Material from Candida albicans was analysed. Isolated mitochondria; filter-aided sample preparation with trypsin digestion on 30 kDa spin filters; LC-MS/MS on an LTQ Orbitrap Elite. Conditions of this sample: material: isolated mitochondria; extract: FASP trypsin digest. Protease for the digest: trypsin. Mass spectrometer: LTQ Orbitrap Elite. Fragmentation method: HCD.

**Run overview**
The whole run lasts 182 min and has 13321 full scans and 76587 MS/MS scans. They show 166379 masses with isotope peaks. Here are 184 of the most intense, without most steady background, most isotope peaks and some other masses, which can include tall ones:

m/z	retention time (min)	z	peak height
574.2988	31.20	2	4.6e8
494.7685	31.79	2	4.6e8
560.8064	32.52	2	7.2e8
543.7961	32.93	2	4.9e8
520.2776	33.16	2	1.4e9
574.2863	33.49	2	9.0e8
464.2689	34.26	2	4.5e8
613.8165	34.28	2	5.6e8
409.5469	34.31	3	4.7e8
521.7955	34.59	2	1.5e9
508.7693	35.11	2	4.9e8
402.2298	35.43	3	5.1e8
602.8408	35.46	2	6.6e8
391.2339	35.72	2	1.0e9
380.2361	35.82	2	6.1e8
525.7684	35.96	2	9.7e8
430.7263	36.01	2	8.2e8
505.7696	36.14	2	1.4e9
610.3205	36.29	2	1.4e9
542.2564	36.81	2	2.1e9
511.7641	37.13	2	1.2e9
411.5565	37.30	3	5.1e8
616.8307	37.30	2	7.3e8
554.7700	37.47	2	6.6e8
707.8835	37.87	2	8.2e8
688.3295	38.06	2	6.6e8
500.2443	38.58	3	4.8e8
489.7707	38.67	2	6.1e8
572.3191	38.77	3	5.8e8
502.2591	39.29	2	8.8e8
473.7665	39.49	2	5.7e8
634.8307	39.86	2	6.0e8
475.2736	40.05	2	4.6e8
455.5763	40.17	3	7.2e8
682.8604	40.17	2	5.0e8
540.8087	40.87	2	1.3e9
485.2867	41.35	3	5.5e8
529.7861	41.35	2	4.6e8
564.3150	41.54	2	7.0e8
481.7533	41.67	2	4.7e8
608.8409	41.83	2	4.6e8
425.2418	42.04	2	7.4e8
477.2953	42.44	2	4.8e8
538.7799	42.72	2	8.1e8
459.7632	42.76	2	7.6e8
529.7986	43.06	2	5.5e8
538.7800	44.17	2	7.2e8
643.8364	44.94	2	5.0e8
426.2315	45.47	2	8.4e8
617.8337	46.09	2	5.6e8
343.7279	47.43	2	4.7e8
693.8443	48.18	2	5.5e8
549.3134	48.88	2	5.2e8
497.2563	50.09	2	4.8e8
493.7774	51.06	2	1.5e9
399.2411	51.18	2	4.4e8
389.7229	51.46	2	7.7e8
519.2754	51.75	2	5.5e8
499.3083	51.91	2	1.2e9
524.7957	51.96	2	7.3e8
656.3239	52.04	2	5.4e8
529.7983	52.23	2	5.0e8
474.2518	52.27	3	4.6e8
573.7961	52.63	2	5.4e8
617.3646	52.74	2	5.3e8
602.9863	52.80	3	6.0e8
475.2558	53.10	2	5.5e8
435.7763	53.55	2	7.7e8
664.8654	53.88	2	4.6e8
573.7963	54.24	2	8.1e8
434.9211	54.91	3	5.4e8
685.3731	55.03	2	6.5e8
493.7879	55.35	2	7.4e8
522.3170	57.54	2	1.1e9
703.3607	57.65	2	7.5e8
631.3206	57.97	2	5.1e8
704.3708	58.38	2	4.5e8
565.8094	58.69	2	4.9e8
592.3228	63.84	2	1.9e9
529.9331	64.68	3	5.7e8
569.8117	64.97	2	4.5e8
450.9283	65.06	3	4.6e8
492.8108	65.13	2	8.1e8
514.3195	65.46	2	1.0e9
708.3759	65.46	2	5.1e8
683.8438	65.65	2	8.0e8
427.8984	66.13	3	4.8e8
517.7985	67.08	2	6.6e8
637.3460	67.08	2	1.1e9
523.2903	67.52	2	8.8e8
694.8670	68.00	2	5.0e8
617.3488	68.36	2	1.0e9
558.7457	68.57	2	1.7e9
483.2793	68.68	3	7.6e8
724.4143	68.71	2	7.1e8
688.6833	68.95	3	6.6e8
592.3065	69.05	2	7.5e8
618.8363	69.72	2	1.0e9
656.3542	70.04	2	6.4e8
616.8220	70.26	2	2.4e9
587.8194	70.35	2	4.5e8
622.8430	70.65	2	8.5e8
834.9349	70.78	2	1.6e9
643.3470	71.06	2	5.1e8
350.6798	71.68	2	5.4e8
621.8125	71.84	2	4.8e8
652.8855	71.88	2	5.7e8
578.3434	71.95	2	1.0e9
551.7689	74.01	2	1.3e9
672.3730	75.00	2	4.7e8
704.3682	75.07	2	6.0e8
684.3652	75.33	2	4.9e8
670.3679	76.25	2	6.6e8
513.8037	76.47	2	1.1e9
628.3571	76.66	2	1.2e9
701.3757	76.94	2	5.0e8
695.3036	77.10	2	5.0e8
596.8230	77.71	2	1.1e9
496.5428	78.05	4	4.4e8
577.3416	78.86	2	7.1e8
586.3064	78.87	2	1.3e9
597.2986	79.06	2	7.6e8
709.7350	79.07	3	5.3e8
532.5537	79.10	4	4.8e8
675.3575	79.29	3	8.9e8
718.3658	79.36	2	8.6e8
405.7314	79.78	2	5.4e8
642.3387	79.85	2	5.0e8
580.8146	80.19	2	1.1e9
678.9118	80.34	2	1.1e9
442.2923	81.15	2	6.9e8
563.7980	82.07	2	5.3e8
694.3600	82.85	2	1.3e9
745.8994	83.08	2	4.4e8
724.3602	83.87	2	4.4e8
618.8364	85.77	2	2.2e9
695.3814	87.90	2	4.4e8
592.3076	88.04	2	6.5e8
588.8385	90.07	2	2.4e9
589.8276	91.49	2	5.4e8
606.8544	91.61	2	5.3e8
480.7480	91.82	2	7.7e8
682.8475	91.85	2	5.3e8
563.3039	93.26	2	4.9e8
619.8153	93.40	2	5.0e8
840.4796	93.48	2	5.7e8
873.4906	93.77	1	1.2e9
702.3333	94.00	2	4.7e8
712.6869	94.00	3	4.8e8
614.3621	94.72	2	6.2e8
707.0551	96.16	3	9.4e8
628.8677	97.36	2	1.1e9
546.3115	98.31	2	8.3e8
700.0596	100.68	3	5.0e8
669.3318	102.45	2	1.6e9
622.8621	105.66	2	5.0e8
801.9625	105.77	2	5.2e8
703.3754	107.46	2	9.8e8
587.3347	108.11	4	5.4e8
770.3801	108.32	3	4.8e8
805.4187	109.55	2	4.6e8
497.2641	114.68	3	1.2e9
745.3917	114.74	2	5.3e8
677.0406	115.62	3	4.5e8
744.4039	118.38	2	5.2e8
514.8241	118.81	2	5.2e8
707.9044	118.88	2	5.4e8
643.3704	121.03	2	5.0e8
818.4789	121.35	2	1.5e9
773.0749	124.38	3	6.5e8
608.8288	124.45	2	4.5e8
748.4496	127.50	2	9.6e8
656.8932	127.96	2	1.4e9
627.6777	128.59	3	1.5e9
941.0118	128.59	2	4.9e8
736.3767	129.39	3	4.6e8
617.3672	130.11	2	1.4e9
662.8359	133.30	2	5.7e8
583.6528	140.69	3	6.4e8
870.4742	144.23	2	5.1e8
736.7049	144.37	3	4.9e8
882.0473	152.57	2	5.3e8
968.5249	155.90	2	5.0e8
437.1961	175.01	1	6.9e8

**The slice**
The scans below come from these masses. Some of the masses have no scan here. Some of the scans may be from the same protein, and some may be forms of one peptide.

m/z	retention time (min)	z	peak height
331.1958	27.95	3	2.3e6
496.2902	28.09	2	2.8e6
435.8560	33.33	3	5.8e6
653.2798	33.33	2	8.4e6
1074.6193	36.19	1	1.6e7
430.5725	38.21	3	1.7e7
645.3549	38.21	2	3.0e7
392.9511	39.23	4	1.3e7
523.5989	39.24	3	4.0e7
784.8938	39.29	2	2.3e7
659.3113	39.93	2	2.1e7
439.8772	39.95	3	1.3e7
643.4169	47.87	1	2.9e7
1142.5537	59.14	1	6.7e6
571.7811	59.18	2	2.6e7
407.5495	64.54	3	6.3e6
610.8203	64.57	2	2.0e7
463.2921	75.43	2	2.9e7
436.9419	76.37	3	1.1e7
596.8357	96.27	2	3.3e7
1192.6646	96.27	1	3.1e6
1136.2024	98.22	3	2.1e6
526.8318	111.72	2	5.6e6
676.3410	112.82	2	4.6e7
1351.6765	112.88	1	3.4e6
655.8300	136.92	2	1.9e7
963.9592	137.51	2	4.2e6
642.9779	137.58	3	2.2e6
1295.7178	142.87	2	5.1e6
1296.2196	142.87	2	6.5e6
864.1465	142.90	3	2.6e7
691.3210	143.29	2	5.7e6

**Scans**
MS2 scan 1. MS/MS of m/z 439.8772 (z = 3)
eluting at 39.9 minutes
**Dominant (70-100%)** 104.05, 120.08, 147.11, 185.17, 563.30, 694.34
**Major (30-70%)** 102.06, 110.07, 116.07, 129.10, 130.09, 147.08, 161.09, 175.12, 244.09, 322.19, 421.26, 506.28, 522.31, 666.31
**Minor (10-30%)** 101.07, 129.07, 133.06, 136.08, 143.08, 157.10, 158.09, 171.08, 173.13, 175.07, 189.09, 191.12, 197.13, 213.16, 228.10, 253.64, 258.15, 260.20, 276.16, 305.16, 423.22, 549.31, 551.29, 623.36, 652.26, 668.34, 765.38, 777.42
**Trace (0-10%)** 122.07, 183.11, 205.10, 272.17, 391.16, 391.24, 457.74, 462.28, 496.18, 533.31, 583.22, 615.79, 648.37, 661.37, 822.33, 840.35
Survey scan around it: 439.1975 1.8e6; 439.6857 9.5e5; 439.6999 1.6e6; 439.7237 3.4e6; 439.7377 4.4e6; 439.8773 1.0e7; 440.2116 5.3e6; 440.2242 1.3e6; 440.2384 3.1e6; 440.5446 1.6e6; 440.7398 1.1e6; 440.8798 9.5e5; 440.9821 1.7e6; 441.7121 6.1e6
Assignments: 147.11: y1 +K; 260.20: y2 +L; 391.24: y3 +M; 462.28: y4 +A; 549.31: y5 +S; 648.37: y6 +V; 777.42: y7 +E; 457.74: y8++ +H; 615.79: y11++ +SND; 175.07: b2 +SS; 129.10: y1-H2O; 130.09: y1-NH3; 147.08: a2; 258.15: internal VSA; 496.18: internal NDHE; 102.06: imm(E); 104.05: imm(M); 110.07: imm(H)
Rank 1: SSNDHEVSAMLK [99%]
From: AAA+ ATPase domain-containing protein (CAALFM_CR03640CA, Q5A026)

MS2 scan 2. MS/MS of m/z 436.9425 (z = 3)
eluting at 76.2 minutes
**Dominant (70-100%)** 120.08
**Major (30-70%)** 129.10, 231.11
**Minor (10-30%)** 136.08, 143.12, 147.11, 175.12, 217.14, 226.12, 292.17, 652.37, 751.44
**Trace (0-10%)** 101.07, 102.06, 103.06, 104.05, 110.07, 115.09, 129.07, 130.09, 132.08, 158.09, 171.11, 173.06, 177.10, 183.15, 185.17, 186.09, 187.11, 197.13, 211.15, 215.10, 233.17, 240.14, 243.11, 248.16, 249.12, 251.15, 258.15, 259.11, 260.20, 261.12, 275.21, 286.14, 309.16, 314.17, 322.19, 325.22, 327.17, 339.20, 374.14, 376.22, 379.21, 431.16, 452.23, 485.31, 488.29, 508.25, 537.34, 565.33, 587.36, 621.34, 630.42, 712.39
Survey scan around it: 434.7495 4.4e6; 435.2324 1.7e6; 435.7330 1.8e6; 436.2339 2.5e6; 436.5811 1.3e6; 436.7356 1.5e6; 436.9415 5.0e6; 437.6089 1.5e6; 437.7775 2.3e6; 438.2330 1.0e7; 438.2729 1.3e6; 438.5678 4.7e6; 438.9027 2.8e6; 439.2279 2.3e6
Assignments: 147.11: y1 +K; 485.31: y4 +PLQ; 129.10: y1-H2O; 130.09: y1-NH3; 258.15: y2-NH3; 217.14: a2; 339.20: internal PQI; 101.07: imm(Q); 120.08: imm(F)
Rank 1: FPQIKPIPLQK [55%] or something unlisted [45%]
From: Protein kinase domain-containing protein (RIM111, A0A1D8PH46), if the peptide is right

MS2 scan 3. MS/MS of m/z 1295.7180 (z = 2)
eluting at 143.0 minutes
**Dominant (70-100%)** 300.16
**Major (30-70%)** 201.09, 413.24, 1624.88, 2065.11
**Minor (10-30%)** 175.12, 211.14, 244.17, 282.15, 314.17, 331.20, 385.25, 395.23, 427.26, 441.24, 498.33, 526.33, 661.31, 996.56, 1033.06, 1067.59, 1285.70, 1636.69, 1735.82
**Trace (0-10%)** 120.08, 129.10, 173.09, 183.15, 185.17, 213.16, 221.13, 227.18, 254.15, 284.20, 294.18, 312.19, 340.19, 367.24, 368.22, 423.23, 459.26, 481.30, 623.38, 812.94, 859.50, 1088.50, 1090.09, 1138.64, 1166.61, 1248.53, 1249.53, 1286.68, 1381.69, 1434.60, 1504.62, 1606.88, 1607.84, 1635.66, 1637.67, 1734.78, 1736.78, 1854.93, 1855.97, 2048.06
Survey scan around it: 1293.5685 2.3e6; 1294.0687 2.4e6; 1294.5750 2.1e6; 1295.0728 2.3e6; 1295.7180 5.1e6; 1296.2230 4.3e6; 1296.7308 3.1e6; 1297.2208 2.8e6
Assignments: 244.17: y2 +PK; 331.20: y3 +S; 459.26: y4 +Q; 996.56: y9; 1067.59: y10 +A; 1285.70: y12 +FA; 1624.88: y15 +PEL; 812.94: y15++; 2065.11: y19; 1033.06: y19++; 201.09: b2 +EA; 300.16: b3 +V; 413.24: b4 +I; 526.33: b5 +L; 623.38: b6 +P; 129.10: y1-H2O; 314.17: y3-NH3; 1606.88: y15-H2O; 1607.84: y15-NH3; 282.15: b3-H2O; 395.23: b4-H2O; 173.09: a2; 385.25: a4; 498.33: a5; 183.15: internal LP-CO; 185.17: internal VI-CO; 211.14: internal LP; 213.16: internal VI; 227.18: internal IL; 284.20: internal AVI; 294.18: internal PLT-H2O; 312.19: internal PLT; 340.19: internal PEL; 441.24: internal PLTE; 120.08: imm(F)
Rank 1: EAVILPLTEPELFAAHSSLIQSPK [99%]
From: AAA+ ATPase domain-containing protein (CAALFM_CR03640CA, Q5A026)

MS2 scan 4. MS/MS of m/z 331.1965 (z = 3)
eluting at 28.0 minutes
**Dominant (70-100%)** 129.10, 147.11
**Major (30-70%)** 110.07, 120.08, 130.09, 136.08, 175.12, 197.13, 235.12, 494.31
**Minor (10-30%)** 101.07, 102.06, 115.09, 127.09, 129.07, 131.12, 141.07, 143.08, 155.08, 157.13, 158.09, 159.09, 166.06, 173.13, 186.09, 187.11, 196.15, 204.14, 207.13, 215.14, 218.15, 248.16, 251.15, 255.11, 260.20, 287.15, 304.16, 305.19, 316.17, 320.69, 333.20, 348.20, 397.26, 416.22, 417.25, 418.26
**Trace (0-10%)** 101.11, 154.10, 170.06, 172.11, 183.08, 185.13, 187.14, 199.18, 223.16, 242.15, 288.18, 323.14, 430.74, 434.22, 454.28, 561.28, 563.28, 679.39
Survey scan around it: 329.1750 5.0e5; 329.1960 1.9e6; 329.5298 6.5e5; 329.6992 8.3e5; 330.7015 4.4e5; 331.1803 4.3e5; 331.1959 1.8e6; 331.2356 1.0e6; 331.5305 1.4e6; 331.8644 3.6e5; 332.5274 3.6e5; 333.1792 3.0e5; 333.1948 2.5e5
Assignments: 147.11: y1 +K; 260.20: y2 +L; 397.26: y3 +H; 494.31: y4 +P; 679.39: y6 +AN; 242.15: b2 +IQ; 129.10: y1-H2O; 130.09: y1-NH3; 348.20: internal PHL; 101.07: imm(Q); 101.11: imm(K); 110.07: imm(H)
Rank 1: IQAANPHLK [99%]
From: AAA+ ATPase domain-containing protein (CAALFM_CR03640CA, Q5A026)

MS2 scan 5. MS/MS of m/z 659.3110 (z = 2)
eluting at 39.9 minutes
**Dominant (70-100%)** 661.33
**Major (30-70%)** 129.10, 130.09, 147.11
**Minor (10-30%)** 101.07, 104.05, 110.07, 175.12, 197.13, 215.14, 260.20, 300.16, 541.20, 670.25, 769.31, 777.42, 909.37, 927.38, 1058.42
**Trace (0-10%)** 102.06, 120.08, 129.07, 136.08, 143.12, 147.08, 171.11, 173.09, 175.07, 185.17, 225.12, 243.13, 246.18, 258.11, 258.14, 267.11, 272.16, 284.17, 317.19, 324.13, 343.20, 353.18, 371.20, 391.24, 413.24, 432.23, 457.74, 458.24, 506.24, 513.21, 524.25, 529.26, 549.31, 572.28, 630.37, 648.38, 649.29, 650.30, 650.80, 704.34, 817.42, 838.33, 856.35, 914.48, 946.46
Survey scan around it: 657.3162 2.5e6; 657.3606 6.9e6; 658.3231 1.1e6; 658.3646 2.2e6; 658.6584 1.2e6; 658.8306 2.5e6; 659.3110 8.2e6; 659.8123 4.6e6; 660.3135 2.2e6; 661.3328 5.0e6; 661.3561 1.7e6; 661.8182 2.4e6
The same neutral mass as scan 1, in a different charge state and at about the same time. Shared peaks include that scan's b2, y1, y2, y3, y5, y6, y7 and y8++.
Assignments: 147.11: y1 +K; 260.20: y2 +L; 391.24: y3 +M; 549.31: y5 +SA; 648.38: y6 +V; 777.42: y7 +E; 914.48: y8 +H; 457.74: y8++; 572.28: y10++ +ND; 175.07: b2 +SS; 541.20: b5 +NDH; 670.25: b6 +E; 769.31: b7 +V; 856.35: b8 +S; 927.38: b9 +A; 1058.42: b10 +M; 129.10: y1-H2O; 130.09: y1-NH3; 630.37: y6-H2O; 838.33: b8-H2O; 909.37: b9-H2O; 147.08: a2; 513.21: a5; 650.30: precursor-H2O++; 650.80: precursor-NH3++; 258.14: internal VSA; 267.11: internal HE; 102.06: imm(E); 104.05: imm(M); 110.07: imm(H)
Rank 1: SSNDHEVSAMLK [99%]
From: AAA+ ATPase domain-containing protein (CAALFM_CR03640CA, Q5A026)
Probable co-eluting peptide: ELQEIYQEHK, 2+, precursor 658.83. Ions: 243.13: b2; 284.17: y2; 371.20: b3; 704.34: y5; 817.42: y6; 946.46: y7

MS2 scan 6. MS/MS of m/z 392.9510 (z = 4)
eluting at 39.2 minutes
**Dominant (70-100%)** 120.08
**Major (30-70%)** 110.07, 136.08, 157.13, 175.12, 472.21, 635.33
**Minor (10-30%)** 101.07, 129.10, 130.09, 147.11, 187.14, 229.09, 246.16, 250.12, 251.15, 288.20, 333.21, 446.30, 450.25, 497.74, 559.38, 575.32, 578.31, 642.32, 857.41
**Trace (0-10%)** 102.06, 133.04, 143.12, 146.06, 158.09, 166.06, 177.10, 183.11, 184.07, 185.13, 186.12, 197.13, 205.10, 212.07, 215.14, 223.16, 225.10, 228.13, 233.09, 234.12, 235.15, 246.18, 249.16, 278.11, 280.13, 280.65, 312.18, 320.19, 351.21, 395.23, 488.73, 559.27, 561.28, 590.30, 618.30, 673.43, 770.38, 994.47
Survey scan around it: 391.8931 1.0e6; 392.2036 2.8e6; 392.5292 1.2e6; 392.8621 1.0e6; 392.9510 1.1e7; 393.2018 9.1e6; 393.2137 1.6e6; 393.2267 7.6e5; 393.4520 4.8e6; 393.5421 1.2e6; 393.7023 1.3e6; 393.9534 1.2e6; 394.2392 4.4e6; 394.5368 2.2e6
Assignments: 175.12: y1 +R; 312.18: y2 +H; 472.21: y3 +C(+57.02); 642.32: y5 +GI; 770.38: y6 +Q; 857.41: y7 +S; 994.47: y8 +H; 497.74: y8++; 185.13: b2 +AL; 575.32: b5 +NYI; 158.09: y1-NH3; 488.73: y8-H2O++; 157.13: a2; 101.07: imm(Q); 110.07: imm(H); 133.04: imm(C(cam)); 136.08: imm(Y)
Rank 1: ALNYIHSQGIC(+57.02)HR [99%]
From: Protein kinase domain-containing protein (RIM111, A0A1D8PH46)

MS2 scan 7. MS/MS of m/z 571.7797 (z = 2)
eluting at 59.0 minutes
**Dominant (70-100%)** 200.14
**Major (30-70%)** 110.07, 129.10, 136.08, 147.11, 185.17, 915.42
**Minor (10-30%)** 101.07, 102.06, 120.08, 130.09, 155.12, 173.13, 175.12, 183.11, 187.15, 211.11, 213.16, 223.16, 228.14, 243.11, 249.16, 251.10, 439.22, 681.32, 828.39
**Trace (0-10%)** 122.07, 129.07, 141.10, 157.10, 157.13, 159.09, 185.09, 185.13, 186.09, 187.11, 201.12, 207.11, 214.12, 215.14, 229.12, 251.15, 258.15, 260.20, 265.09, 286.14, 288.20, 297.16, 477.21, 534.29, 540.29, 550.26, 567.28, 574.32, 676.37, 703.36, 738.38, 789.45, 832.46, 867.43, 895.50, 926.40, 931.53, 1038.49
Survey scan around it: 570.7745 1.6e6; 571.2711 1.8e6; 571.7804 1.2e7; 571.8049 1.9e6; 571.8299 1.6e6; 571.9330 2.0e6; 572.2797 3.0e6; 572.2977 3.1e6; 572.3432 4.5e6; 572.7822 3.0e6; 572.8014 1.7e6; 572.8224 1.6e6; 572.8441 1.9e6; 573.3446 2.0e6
Assignments: 147.11: y1 +K; 439.22: y3 +YE; 567.28: y4 +Q; 681.32: y5 +N; 828.39: y6 +F; 915.42: y7 +S; 228.14: b2 +NL; 129.10: y1-H2O; 130.09: y1-NH3; 258.15: y2-H2O; 550.26: y4-NH3; 211.11: b2-NH3; 297.16: b3-H2O; 200.14: a2; 477.21: internal SFNQ; 101.07: imm(Q); 102.06: imm(E); 120.08: imm(F); 136.08: imm(Y)
Rank 1: NLSFNQYEK [99%]
From: AAA+ ATPase domain-containing protein (CAALFM_CR03640CA, Q5A026)

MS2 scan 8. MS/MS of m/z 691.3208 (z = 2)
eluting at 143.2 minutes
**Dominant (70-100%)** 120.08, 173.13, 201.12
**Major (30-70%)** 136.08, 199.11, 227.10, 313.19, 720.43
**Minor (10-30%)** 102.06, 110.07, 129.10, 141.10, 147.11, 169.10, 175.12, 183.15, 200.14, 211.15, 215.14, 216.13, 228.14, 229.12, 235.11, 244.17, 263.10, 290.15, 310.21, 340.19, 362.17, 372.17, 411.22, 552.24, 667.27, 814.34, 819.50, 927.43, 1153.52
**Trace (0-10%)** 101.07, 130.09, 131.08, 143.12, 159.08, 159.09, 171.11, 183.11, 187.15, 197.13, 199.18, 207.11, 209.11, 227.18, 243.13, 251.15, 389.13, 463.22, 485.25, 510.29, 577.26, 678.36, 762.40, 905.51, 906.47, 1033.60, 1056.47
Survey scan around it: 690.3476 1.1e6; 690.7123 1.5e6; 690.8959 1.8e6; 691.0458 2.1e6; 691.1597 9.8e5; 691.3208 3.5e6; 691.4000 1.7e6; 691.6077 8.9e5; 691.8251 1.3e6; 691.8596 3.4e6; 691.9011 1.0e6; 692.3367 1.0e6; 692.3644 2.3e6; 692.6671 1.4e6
Assignments: 175.12: y1 +R; 290.15: y2 +D; 552.24: y4 +FD; 667.27: y5 +D; 814.34: y6 +F; 927.43: y7 +L; 1056.47: y8 +E; 1153.52: y9 +P; 577.26: y9++; 229.12: b2 +DL; 201.12: a2; 340.19: internal LPE; 102.06: imm(E); 120.08: imm(F)
Rank 1: DLPELFDFDDR [99%]
From: Protein kinase domain-containing protein (RIM111, A0A1D8PH46)
Probable co-eluting peptide: SLFDVVPLVTYK, 2+, precursor 690.90. Ions: 147.11: y1; 411.22: y3; 463.22: b4; 510.29: y4; 720.43: y6; 819.50: y7; 1033.60: y9

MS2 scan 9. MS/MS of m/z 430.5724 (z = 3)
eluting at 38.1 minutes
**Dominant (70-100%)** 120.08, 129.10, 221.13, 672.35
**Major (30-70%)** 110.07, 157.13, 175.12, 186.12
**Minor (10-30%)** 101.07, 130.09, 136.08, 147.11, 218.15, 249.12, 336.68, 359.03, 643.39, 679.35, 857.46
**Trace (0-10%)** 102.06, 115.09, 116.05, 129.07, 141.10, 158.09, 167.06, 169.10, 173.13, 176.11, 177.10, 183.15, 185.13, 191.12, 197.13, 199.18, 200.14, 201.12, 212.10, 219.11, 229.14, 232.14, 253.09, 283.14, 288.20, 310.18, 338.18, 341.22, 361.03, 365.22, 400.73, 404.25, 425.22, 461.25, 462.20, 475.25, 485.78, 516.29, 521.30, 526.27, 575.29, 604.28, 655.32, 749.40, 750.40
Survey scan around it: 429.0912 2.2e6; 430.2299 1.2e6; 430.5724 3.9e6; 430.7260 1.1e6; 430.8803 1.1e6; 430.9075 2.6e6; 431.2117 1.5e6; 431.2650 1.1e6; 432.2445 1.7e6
Assignments: 175.12: y1 +R; 461.25: y4 +ASQ; 575.29: y5 +N; 672.35: y6 +P; 336.68: y6++; 857.46: y8 +GK; 485.78: y9++ +I; 521.30: y10++ +A; 249.12: b2 +TF; 158.09: y1-NH3; 655.32: y6-NH3; 221.13: a2; 283.14: internal PNA; 101.07: imm(Q); 120.08: imm(F)
Rank 1: TFAIGKPNASQR [99%]
From: AAA+ ATPase domain-containing protein (CAALFM_CR03640CA, Q5A026)

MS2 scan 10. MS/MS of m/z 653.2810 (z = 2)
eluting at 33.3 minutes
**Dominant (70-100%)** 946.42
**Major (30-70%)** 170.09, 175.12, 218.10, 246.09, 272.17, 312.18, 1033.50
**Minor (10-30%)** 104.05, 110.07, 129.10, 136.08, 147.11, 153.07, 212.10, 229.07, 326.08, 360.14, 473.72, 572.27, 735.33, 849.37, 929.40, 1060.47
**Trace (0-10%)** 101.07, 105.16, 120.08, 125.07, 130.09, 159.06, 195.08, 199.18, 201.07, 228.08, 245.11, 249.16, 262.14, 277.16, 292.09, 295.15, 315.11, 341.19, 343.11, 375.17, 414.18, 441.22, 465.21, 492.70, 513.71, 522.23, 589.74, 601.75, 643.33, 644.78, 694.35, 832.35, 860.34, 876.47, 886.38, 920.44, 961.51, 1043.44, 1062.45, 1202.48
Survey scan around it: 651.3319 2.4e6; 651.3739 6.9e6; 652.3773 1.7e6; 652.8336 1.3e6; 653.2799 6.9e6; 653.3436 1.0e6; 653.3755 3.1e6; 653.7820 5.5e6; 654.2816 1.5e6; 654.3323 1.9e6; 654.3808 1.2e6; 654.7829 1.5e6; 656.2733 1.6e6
Assignments: 175.12: y1 +R; 312.18: y2 +H; 441.22: y3 +E; 572.27: y4 +M; 735.33: y5 +Y; 849.37: y6 +N; 946.42: y7 +P; 473.72: y7++; 1060.47: y8 +N; 246.09: b2 +NM; 360.14: b3 +N; 295.15: y2-NH3; 832.35: y6-NH3; 929.40: y7-NH3; 465.21: y7-NH3++; 1043.44: y8-NH3; 522.23: y8-NH3++; 228.08: b2-H2O; 229.07: b2-NH3; 343.11: b3-NH3; 218.10: a2; 212.10: internal NP; 375.17: internal PNY; 104.05: imm(M); 110.07: imm(H); 136.08: imm(Y)
Rank 1: NMNPNYMEHR [99%]
From: Protein kinase domain-containing protein (RIM111, A0A1D8PH46)

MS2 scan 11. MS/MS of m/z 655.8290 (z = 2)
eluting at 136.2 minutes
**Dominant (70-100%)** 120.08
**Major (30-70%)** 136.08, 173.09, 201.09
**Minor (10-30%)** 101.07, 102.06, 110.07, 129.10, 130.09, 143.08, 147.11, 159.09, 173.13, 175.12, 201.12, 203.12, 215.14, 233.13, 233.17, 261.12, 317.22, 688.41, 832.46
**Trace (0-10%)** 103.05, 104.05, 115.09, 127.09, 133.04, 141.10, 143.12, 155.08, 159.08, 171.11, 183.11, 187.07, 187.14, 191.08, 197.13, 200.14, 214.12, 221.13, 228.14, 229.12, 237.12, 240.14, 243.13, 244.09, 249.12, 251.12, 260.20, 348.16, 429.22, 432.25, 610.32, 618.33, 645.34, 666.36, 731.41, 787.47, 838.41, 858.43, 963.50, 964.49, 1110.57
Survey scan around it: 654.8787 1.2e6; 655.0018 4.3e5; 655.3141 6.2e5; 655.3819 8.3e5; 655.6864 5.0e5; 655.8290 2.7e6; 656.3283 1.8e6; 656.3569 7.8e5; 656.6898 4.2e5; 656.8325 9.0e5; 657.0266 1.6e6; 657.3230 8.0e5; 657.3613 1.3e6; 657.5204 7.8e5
Assignments: 147.11: y1 +K; 260.20: y2 +L; 317.22: y3 +G; 432.25: y4 +D; 618.33: y5 +W; 731.41: y6 +L; 832.46: y7 +T; 963.50: y8 +M; 1110.57: y9 +F; 201.09: b2 +AE; 348.16: b3 +F; 129.10: y1-H2O; 130.09: y1-NH3; 173.09: a2; 102.06: imm(E); 104.05: imm(M); 120.08: imm(F); 159.09: imm(W)
Rank 1: AEFMTLWDGLK [99%]
From: AAA+ ATPase domain-containing protein (CAALFM_CR03640CA, Q5A026)

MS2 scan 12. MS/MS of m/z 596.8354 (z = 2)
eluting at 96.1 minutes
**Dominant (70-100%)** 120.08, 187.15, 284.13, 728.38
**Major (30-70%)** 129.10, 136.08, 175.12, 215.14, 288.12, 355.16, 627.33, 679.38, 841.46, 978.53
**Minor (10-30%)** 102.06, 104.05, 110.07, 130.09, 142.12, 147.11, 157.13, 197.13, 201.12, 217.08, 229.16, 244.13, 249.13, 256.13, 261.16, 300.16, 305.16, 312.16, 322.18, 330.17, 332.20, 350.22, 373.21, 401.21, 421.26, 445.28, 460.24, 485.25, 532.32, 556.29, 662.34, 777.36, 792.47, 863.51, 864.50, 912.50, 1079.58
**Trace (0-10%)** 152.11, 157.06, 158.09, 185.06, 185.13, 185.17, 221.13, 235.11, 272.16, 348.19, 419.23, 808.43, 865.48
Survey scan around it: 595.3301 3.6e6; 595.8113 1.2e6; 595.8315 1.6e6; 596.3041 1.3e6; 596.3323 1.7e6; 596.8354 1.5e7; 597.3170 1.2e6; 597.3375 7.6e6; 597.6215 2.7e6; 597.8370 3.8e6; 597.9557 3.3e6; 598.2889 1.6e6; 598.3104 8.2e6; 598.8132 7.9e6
Assignments: 147.11: y1 +K; 261.16: y2 +N; 332.20: y3 +A; 445.28: y4 +L; 532.32: y5 +S; 679.38: y6 +F; 792.47: y7 +I; 863.51: y8 +A; 978.53: y9 +D; 1079.58: y10 +T; 215.14: b2 +IT; 330.17: b3 +D; 401.21: b4 +A; 129.10: y1-H2O; 130.09: y1-NH3; 244.13: y2-NH3; 197.13: b2-H2O; 312.16: b3-H2O; 187.15: a2; 373.21: a4; 272.16: internal SLA; 288.12: internal TDA; 300.16: internal DAI; 348.19: internal IFS; 419.23: internal AIFS; 120.08: imm(F)
Rank 1: ITDAIFSLANK [99%]
From: AAA+ ATPase domain-containing protein (CAALFM_CR03640CA, Q5A026)

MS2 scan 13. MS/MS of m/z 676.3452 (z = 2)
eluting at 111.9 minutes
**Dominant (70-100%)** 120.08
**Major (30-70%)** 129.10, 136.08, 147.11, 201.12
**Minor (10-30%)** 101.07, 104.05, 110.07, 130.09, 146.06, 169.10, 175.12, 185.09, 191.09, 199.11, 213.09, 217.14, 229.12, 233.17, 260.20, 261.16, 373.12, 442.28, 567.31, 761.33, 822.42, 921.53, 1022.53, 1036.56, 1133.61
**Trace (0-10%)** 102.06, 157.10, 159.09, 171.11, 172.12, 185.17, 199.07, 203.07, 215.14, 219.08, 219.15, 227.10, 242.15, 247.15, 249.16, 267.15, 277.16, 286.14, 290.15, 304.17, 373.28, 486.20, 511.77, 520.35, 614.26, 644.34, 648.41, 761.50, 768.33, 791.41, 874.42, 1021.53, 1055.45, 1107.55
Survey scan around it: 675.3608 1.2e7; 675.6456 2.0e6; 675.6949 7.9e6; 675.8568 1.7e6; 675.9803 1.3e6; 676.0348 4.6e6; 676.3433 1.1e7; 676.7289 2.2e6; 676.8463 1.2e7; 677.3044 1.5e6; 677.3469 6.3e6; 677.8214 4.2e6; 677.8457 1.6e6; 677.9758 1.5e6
Assignments: 147.11: y1 +K; 260.20: y2 +I; 373.28: y3 +L; 520.35: y4 +F; 648.41: y5 +Q; 761.50: y6 +I; 921.53: y7 +C(+57.02); 1036.56: y8 +D; 1133.61: y9 +P; 567.31: y9++; 219.08: b2 +MS; 129.10: y1-H2O; 130.09: y1-NH3; 191.09: a2; 373.12: internal PDC(+57.02); 614.26: internal PDC(+57.02)IQ; 761.33: internal PDC(+57.02)IQF; 101.07: imm(Q); 104.05: imm(M); 120.08: imm(F)
Rank 1: MSPDC(+57.02)IQFLIK [99%]
From: Protein kinase domain-containing protein (RIM111, A0A1D8PH46)

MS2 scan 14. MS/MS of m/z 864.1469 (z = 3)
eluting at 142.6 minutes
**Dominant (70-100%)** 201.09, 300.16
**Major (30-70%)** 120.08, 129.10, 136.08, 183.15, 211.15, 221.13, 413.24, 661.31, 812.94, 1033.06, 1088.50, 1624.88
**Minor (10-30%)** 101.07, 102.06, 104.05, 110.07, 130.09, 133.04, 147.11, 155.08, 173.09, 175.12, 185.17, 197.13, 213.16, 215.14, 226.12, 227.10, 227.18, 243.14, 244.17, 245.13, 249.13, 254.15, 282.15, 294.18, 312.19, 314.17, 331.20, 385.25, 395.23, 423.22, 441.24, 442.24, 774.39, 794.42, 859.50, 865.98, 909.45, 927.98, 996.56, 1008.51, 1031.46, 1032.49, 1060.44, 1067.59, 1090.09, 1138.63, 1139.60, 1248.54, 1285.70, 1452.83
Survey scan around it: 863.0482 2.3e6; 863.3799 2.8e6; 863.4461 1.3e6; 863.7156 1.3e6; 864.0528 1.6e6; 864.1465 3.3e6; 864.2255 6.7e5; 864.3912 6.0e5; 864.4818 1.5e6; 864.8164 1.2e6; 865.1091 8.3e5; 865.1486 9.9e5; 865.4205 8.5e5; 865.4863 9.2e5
The same neutral mass as scan 3, at another charge and at about the same time. Recurring here: scan 3's y2, y3, y9, y10, y12, y15, y15++ and y19++.
Assignments: 147.11: y1 +K; 244.17: y2 +P; 331.20: y3 +S; 859.50: y8; 996.56: y9 +H; 1067.59: y10 +A; 1138.63: y11 +A; 1285.70: y12 +F; 1624.88: y15 +PEL; 812.94: y15++; 927.98: y17++ +TE; 1033.06: y19++ +PL; 201.09: b2 +EA; 300.16: b3 +V; 413.24: b4 +I; 129.10: y1-H2O; 130.09: y1-NH3; 314.17: y3-NH3; 442.24: y4-NH3; 221.13: y4-H2O++; 282.15: b3-H2O; 395.23: b4-H2O; 102.06: a1; 173.09: a2; 385.25: a4; 183.15: internal LP-CO; 185.17: internal VI-CO; 197.13: internal LT-H2O; 211.15: internal LP; 213.16: internal VI; 215.14: internal LT; 227.10: internal EP; 227.18: internal IL; 243.14: internal EL; 294.18: internal PLT-H2O; 312.19: internal PLT; 441.24: internal PLTE; 101.07: imm(Q); 110.07: imm(H); 120.08: imm(F)
Rank 1: EAVILPLTEPELFAAHSSLIQSPK [99%]
From: AAA+ ATPase domain-containing protein (CAALFM_CR03640CA, Q5A026)

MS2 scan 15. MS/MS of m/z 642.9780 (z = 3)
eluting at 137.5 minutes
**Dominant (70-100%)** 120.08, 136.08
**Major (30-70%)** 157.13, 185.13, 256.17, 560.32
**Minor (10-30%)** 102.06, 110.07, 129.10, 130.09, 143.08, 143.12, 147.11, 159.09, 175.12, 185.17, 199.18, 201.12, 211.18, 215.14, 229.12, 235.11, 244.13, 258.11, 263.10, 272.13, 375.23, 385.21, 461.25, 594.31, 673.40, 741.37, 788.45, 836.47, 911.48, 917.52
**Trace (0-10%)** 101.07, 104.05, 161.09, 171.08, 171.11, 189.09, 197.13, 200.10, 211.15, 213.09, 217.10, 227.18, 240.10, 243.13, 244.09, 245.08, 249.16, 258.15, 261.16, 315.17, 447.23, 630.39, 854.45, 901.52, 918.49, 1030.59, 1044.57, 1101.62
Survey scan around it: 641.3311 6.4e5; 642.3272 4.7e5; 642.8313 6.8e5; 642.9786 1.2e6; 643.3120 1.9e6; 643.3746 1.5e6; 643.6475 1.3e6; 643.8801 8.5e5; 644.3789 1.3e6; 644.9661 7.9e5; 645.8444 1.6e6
Assignments: 175.12: y1 +R; 461.25: y4 +ANT; 560.32: y5 +V; 673.40: y6 +I; 836.47: y7 +Y; 229.12: b2 +LD; 201.12: a2; 102.06: imm(E); 120.08: imm(F); 136.08: imm(Y)
Rank 1: LDENDFDLEYIVANTR [90%]
From: AAA+ ATPase domain-containing protein (CAALFM_CR03640CA, Q5A026)
Probable co-eluting peptide: IAALESAGVVVEK, 2+, precursor 643.38. Ions: 147.11: y1; 185.13: b2; 256.17: b3; 375.23: y3; 630.39: y6; 788.45: y8; 1030.59: y10; 1101.62: y11

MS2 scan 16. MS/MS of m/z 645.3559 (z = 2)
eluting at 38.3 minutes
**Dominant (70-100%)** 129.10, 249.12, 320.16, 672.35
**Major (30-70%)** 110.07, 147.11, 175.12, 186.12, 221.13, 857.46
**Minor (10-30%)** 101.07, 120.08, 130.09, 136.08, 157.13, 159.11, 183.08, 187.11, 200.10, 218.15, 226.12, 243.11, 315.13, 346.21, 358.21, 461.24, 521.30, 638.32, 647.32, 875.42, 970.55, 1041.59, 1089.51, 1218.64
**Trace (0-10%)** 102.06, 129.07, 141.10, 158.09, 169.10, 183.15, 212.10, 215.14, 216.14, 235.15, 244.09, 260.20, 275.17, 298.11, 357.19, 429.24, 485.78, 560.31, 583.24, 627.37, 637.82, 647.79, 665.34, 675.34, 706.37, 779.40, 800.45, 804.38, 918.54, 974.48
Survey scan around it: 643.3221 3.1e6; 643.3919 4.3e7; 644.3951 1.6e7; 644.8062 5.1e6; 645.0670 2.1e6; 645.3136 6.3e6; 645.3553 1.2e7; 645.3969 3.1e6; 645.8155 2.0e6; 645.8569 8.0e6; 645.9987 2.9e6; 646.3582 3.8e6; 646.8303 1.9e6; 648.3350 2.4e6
Same neutral mass as scan 9, in a different charge state and at about the same time. The peaks in common include that scan's b2, y1, y6, y8, y9++ and y10++.
Assignments: 175.12: y1 +R; 672.35: y6; 800.45: y7 +K; 857.46: y8 +G; 429.24: y8++; 970.55: y9 +I; 485.78: y9++; 1041.59: y10 +A; 521.30: y10++; 249.12: b2 +TF; 320.16: b3 +A; 358.21: b7++; 158.09: y1-NH3; 221.13: a2; 186.12: internal GK; 212.10: internal PN; 101.07: imm(Q); 120.08: imm(F)
Rank 1: TFAIGKPNASQR [99%]
From: AAA+ ATPase domain-containing protein (CAALFM_CR03640CA, Q5A026)

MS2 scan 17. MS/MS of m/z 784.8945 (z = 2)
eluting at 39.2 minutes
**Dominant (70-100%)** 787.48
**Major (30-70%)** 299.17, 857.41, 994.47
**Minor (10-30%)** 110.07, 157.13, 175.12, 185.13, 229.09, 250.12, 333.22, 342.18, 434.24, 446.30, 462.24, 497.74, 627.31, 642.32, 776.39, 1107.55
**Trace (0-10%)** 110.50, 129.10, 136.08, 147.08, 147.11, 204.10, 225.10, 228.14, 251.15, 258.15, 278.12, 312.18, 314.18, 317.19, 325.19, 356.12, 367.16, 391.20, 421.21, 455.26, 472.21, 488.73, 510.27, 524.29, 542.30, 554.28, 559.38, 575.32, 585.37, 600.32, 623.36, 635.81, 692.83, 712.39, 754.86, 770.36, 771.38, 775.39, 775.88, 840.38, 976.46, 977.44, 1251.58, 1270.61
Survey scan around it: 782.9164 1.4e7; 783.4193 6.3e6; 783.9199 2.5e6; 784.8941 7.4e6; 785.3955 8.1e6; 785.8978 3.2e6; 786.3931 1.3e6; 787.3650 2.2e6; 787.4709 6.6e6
The same neutral mass as scan 6, at another charge and at about the same time. Recurring here: that scan's b5, y1, y2, y3, y5, y7, y8 and y8++.
Assignments: 175.12: y1 +R; 312.18: y2 +H; 472.21: y3 +C(+57.02); 642.32: y5 +GI; 857.41: y7 +SQ; 994.47: y8 +H; 497.74: y8++; 1107.55: y9 +I; 554.28: y9++; 1270.61: y10 +Y; 635.81: y10++; 692.83: y11++ +N; 185.13: b2 +AL; 299.17: b3 +N; 462.24: b4 +Y; 575.32: b5 +I; 712.39: b6 +H; 840.38: y7-NH3; 976.46: y8-H2O; 977.44: y8-NH3; 488.73: y8-H2O++; 157.13: a2; 434.24: a4; 775.88: precursor-H2O++; 776.39: precursor-NH3++; 225.10: internal HS; 228.14: internal LN; 250.12: internal NY-CO; 251.15: internal IH; 278.12: internal NY; 391.20: internal LNY; 110.07: imm(H); 136.08: imm(Y)
Rank 1: ALNYIHSQGIC(+57.02)HR [99%]
From: Protein kinase domain-containing protein (RIM111, A0A1D8PH46)

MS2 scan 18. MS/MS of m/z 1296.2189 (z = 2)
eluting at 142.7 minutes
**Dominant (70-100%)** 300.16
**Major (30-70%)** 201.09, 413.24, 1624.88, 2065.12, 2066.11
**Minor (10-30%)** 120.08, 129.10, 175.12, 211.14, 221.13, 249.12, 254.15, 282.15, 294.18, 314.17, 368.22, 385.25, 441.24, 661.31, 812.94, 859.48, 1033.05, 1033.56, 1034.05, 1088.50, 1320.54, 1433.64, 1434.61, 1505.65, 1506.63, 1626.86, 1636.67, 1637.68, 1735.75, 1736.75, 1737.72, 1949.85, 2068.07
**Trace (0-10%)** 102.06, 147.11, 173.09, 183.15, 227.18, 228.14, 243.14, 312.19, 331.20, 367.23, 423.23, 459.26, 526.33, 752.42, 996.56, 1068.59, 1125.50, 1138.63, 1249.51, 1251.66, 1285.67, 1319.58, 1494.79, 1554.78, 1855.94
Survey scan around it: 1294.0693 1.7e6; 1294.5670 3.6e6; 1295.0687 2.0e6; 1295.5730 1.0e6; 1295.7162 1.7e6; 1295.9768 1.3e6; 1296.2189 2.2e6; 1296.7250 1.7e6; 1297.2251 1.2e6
Assignments: 147.11: y1 +K; 331.20: y3 +SP; 459.26: y4 +Q; 996.56: y9; 1138.63: y11 +AA; 1624.88: y15; 812.94: y15++; 2065.12: y19; 1033.05: y19++; 201.09: b2 +EA; 300.16: b3 +V; 413.24: b4 +I; 526.33: b5 +L; 129.10: y1-H2O; 314.17: y3-NH3; 282.15: b3-H2O; 102.06: a1; 173.09: a2; 385.25: a4; 183.15: internal LP-CO; 211.14: internal LP; 227.18: internal IL; 243.14: internal EL; 294.18: internal PLT-H2O; 312.19: internal PLT; 441.24: internal PLTE; 120.08: imm(F); 1033.56: y19++ 13C; 2066.11: y19 13C
Rank 1: EAVILPLTEPELFAAHSSLIQSPK with an M+1 precursor [99%]
From: AAA+ ATPase domain-containing protein (CAALFM_CR03640CA, Q5A026)

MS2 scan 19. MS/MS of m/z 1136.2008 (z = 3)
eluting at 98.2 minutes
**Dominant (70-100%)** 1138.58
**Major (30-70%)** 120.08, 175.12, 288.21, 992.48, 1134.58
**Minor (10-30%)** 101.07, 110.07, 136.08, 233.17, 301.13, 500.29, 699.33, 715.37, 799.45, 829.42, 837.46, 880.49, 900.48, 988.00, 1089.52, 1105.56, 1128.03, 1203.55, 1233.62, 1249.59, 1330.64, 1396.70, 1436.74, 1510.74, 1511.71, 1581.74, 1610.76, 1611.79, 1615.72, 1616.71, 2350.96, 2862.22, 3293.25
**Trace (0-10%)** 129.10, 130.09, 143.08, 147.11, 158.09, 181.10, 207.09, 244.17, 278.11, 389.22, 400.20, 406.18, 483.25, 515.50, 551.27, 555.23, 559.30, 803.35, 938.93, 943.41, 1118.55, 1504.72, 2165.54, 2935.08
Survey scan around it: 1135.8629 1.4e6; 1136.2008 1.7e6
Assignments: 175.12: y1 +R; 288.21: y2 +L; 500.29: y4 +PD; 715.37: y6 +SQ; 829.42: y7 +N; 992.48: y8 +Y; 1105.56: y9 +L; 1233.62: y10 +Q; 1396.70: y11 +Y; 1510.74: y12 +N; 1089.52: b9; 1203.55: b10 +N; 1581.74: b14; 1615.72: b29++; 158.09: y1-NH3; 483.25: y4-NH3; 938.93: b18-H2O++; 233.17: a2; 143.08: internal AA; 278.11: internal NY; 406.18: internal NYQ; 101.07: imm(Q); 110.07: imm(H); 120.08: imm(F); 136.08: imm(Y)
Rank 1: IFSQQFHSNNSSGFGNAANYQLYNSQPDLR with an M+2 precursor [75%] or IFSQQFHSNNSSGFGN(+0.98)AANYQLYNSQPDLR with an M+1 precursor [5%] or IFSQQFHSNNSSGFGNAAN(+0.98)YQLYNSQPDLR with an M+1 precursor [5%]
Deamidation and a 13C precursor both add about 1 Da.
From: Protein kinase domain-containing protein (RIM111, A0A1D8PH46)

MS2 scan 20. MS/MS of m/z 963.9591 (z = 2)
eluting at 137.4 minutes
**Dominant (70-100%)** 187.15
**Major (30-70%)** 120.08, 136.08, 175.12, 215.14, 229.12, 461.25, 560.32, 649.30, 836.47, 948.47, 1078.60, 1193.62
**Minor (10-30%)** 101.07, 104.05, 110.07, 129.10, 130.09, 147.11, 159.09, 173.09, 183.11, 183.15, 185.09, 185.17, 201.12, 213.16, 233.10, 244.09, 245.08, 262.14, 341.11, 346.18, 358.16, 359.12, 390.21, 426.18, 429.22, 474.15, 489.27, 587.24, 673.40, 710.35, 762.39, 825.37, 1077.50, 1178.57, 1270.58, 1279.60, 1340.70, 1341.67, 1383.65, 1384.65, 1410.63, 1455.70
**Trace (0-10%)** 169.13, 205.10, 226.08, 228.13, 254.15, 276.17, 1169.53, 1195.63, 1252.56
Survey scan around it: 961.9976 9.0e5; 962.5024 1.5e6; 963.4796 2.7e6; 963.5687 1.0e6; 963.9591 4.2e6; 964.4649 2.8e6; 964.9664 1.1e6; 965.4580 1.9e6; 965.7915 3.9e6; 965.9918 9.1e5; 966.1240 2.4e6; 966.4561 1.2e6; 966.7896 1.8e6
The same neutral mass as scan 15, at another charge and at about the same time. The peaks in common include that scan's b2, y1, y4, y5, y6 and y7.
Assignments: 175.12: y1 +R; 276.17: y2 +T; 390.21: y3 +N; 461.25: y4 +A; 560.32: y5 +V; 673.40: y6 +I; 836.47: y7 +Y; 1078.60: y9 +LE; 1193.62: y10 +D; 1340.70: y11 +F; 229.12: b2 +LD; 358.16: b3 +E; 587.24: b5 +ND; 201.12: a2; 341.11: internal DEN-H2O; 359.12: internal DEN; 474.15: internal DEND; 120.08: imm(F); 136.08: imm(Y)
Rank 1: LDENDFDLEYIVANTR [99%]
From: AAA+ ATPase domain-containing protein (CAALFM_CR03640CA, Q5A026)

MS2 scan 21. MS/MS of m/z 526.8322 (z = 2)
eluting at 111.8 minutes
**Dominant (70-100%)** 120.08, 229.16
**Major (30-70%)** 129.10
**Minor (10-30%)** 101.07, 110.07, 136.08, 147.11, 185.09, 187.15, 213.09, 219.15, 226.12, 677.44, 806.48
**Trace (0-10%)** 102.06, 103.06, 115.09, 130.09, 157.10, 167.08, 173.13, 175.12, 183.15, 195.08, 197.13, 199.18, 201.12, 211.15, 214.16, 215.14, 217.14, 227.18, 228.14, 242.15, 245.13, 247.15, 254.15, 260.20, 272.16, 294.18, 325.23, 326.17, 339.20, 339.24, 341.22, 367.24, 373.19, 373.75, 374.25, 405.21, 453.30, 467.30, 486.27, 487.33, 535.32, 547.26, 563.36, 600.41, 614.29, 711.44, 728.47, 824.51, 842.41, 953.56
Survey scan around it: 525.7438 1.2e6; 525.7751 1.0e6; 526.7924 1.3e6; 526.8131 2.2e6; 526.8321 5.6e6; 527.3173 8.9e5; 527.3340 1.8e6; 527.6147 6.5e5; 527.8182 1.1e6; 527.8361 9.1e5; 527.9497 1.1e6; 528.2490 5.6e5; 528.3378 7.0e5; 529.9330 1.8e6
Assignments: 229.16: y2 +PL; 453.30: y8++; 245.13: b2 +FP; 373.19: b3 +Q; 486.27: b4 +I; 824.51: b7 +KPI; 211.15: y2-H2O; 806.48: b7-H2O; 217.14: a2; 339.20: internal PQI; 339.24: internal IKP; 467.30: internal PQIK; 677.44: internal PQIKPI; 101.07: imm(Q); 120.08: imm(F)
Rank 1: FPQIKPIPL [95%]
From: Protein kinase domain-containing protein (RIM111, A0A1D8PH46)

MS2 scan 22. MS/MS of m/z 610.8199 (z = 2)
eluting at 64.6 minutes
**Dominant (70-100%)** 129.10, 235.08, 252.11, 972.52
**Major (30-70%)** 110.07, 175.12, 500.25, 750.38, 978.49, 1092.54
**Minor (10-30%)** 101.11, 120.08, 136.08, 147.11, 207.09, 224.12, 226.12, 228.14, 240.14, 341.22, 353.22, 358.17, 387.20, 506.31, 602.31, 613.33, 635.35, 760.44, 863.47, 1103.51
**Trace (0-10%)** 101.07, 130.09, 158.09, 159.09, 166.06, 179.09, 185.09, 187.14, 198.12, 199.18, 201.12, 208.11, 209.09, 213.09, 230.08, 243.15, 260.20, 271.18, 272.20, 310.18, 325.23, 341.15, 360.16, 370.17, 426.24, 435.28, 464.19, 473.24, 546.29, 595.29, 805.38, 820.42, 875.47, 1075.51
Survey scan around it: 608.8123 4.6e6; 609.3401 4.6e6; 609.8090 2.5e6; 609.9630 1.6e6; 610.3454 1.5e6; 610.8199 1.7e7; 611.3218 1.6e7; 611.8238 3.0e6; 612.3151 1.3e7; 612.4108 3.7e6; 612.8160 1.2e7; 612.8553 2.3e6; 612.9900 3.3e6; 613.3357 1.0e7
Assignments: 175.12: y1 +R; 435.28: y3 +FL; 506.31: y4 +A; 635.35: y5 +E; 750.38: y6 +D; 863.47: y7 +I; 978.49: y8 +D; 1092.54: y9 +N; 243.15: b2 +KN; 358.17: b3 +D; 158.09: y1-NH3; 271.18: y2-NH3; 1075.51: y9-NH3; 226.12: b2-NH3; 341.15: b3-NH3; 101.11: a1; 602.31: precursor-NH3++; 120.08: imm(F)
Rank 1: KNDIDEAFLR [99%]
From: AAA+ ATPase domain-containing protein (CAALFM_CR03640CA, Q5A026)

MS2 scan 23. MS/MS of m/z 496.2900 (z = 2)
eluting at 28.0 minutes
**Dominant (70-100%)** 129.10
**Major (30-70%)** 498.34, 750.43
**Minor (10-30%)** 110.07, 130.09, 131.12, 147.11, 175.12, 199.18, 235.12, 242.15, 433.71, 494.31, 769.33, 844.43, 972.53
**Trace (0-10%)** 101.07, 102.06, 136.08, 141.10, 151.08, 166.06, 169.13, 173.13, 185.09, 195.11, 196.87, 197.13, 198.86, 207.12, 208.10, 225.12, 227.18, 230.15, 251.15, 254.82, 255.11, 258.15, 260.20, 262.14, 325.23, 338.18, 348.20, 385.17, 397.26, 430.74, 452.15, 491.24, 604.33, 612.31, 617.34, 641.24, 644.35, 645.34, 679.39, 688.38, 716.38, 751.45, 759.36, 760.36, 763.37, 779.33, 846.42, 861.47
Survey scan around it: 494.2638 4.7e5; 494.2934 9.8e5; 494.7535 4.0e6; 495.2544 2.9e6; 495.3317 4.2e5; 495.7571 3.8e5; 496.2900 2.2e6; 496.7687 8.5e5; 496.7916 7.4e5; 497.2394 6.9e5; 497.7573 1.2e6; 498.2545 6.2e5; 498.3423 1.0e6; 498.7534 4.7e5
The same neutral mass as scan 4, in a different charge state and at about the same time. The peaks in common include that scan's b2, y1, y2, y3, y4 and y6.
Assignments: 147.11: y1 +K; 260.20: y2 +L; 397.26: y3 +H; 494.31: y4 +P; 679.39: y6 +AN; 750.43: y7 +A; 242.15: b2 +IQ; 129.10: y1-H2O; 130.09: y1-NH3; 861.47: y8-NH3; 225.12: b2-NH3; 348.20: internal PHL; 101.07: imm(Q); 110.07: imm(H)
Rank 1: IQAANPHLK [99%]
From: AAA+ ATPase domain-containing protein (CAALFM_CR03640CA, Q5A026)

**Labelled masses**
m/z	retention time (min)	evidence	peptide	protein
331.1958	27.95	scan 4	IQAANPHLK	AAA+ ATPase domain-containing protein (Q5A026)
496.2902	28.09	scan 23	IQAANPHLK	AAA+ ATPase domain-containing protein (Q5A026)
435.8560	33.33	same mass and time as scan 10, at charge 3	NMNPNYMEHR	RIM111
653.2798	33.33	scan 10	NMNPNYMEHR	RIM111
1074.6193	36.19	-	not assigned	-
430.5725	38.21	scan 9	TFAIGKPNASQR	AAA+ ATPase domain-containing protein (Q5A026)
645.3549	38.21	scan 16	TFAIGKPNASQR	AAA+ ATPase domain-containing protein (Q5A026)
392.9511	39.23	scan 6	ALNYIHSQGIC(+57.02)HR	RIM111
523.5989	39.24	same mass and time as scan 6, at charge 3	ALNYIHSQGIC(+57.02)HR	RIM111
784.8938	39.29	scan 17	ALNYIHSQGIC(+57.02)HR	RIM111
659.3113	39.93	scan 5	SSNDHEVSAMLK	AAA+ ATPase domain-containing protein (Q5A026)
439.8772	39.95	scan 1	SSNDHEVSAMLK	AAA+ ATPase domain-containing protein (Q5A026)
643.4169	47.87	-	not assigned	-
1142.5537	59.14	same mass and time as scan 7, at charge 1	NLSFNQYEK	AAA+ ATPase domain-containing protein (Q5A026)
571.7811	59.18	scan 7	NLSFNQYEK	AAA+ ATPase domain-containing protein (Q5A026)
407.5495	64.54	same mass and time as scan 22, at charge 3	KNDIDEAFLR	AAA+ ATPase domain-containing protein (Q5A026)
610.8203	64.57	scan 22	KNDIDEAFLR	AAA+ ATPase domain-containing protein (Q5A026)
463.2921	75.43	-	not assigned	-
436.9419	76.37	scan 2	FPQIKPIPLQK (uncertain)	RIM111, if the peptide is right
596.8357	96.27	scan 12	ITDAIFSLANK	AAA+ ATPase domain-containing protein (Q5A026)
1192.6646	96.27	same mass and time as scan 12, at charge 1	ITDAIFSLANK	AAA+ ATPase domain-containing protein (Q5A026)
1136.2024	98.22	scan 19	IFSQQFHSNNSSGFGNAANYQLYNSQPDLR with an M+2 precursor (uncertain)	RIM111
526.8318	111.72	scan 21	FPQIKPIPL	RIM111
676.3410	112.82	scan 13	MSPDC(+57.02)IQFLIK	RIM111
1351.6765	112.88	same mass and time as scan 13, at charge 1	MSPDC(+57.02)IQFLIK	RIM111
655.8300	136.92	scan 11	AEFMTLWDGLK	AAA+ ATPase domain-containing protein (Q5A026)
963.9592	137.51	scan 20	LDENDFDLEYIVANTR	AAA+ ATPase domain-containing protein (Q5A026)
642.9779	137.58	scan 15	LDENDFDLEYIVANTR	AAA+ ATPase domain-containing protein (Q5A026)
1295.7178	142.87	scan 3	EAVILPLTEPELFAAHSSLIQSPK	AAA+ ATPase domain-containing protein (Q5A026)
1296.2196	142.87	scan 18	EAVILPLTEPELFAAHSSLIQSPK with an M+1 precursor	AAA+ ATPase domain-containing protein (Q5A026)
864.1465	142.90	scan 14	EAVILPLTEPELFAAHSSLIQSPK	AAA+ ATPase domain-containing protein (Q5A026)
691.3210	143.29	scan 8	DLPELFDFDDR	RIM111

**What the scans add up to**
- Scans 1, 3, 4, 5, 7, 9, 11, 12, 14, 15, 16, 18, 20, 22 and 23: 9 peptides of AAA+ ATPase domain-containing protein (CAALFM_CR03640CA, Q5A026). These scans cover residues 64-81, 112-135, 181-191, 210-232, 246-255, 260-271 and 284-299 of its 369 residues.
- Scans 6, 8, 10, 13, 17, 19 and 21: 6 peptides of Protein kinase domain-containing protein (RIM111, A0A1D8PH46). These scans cover residues 424-436, 539-557, 564-574 and 611-651 of its 697 residues. Scan 2 may belong here too.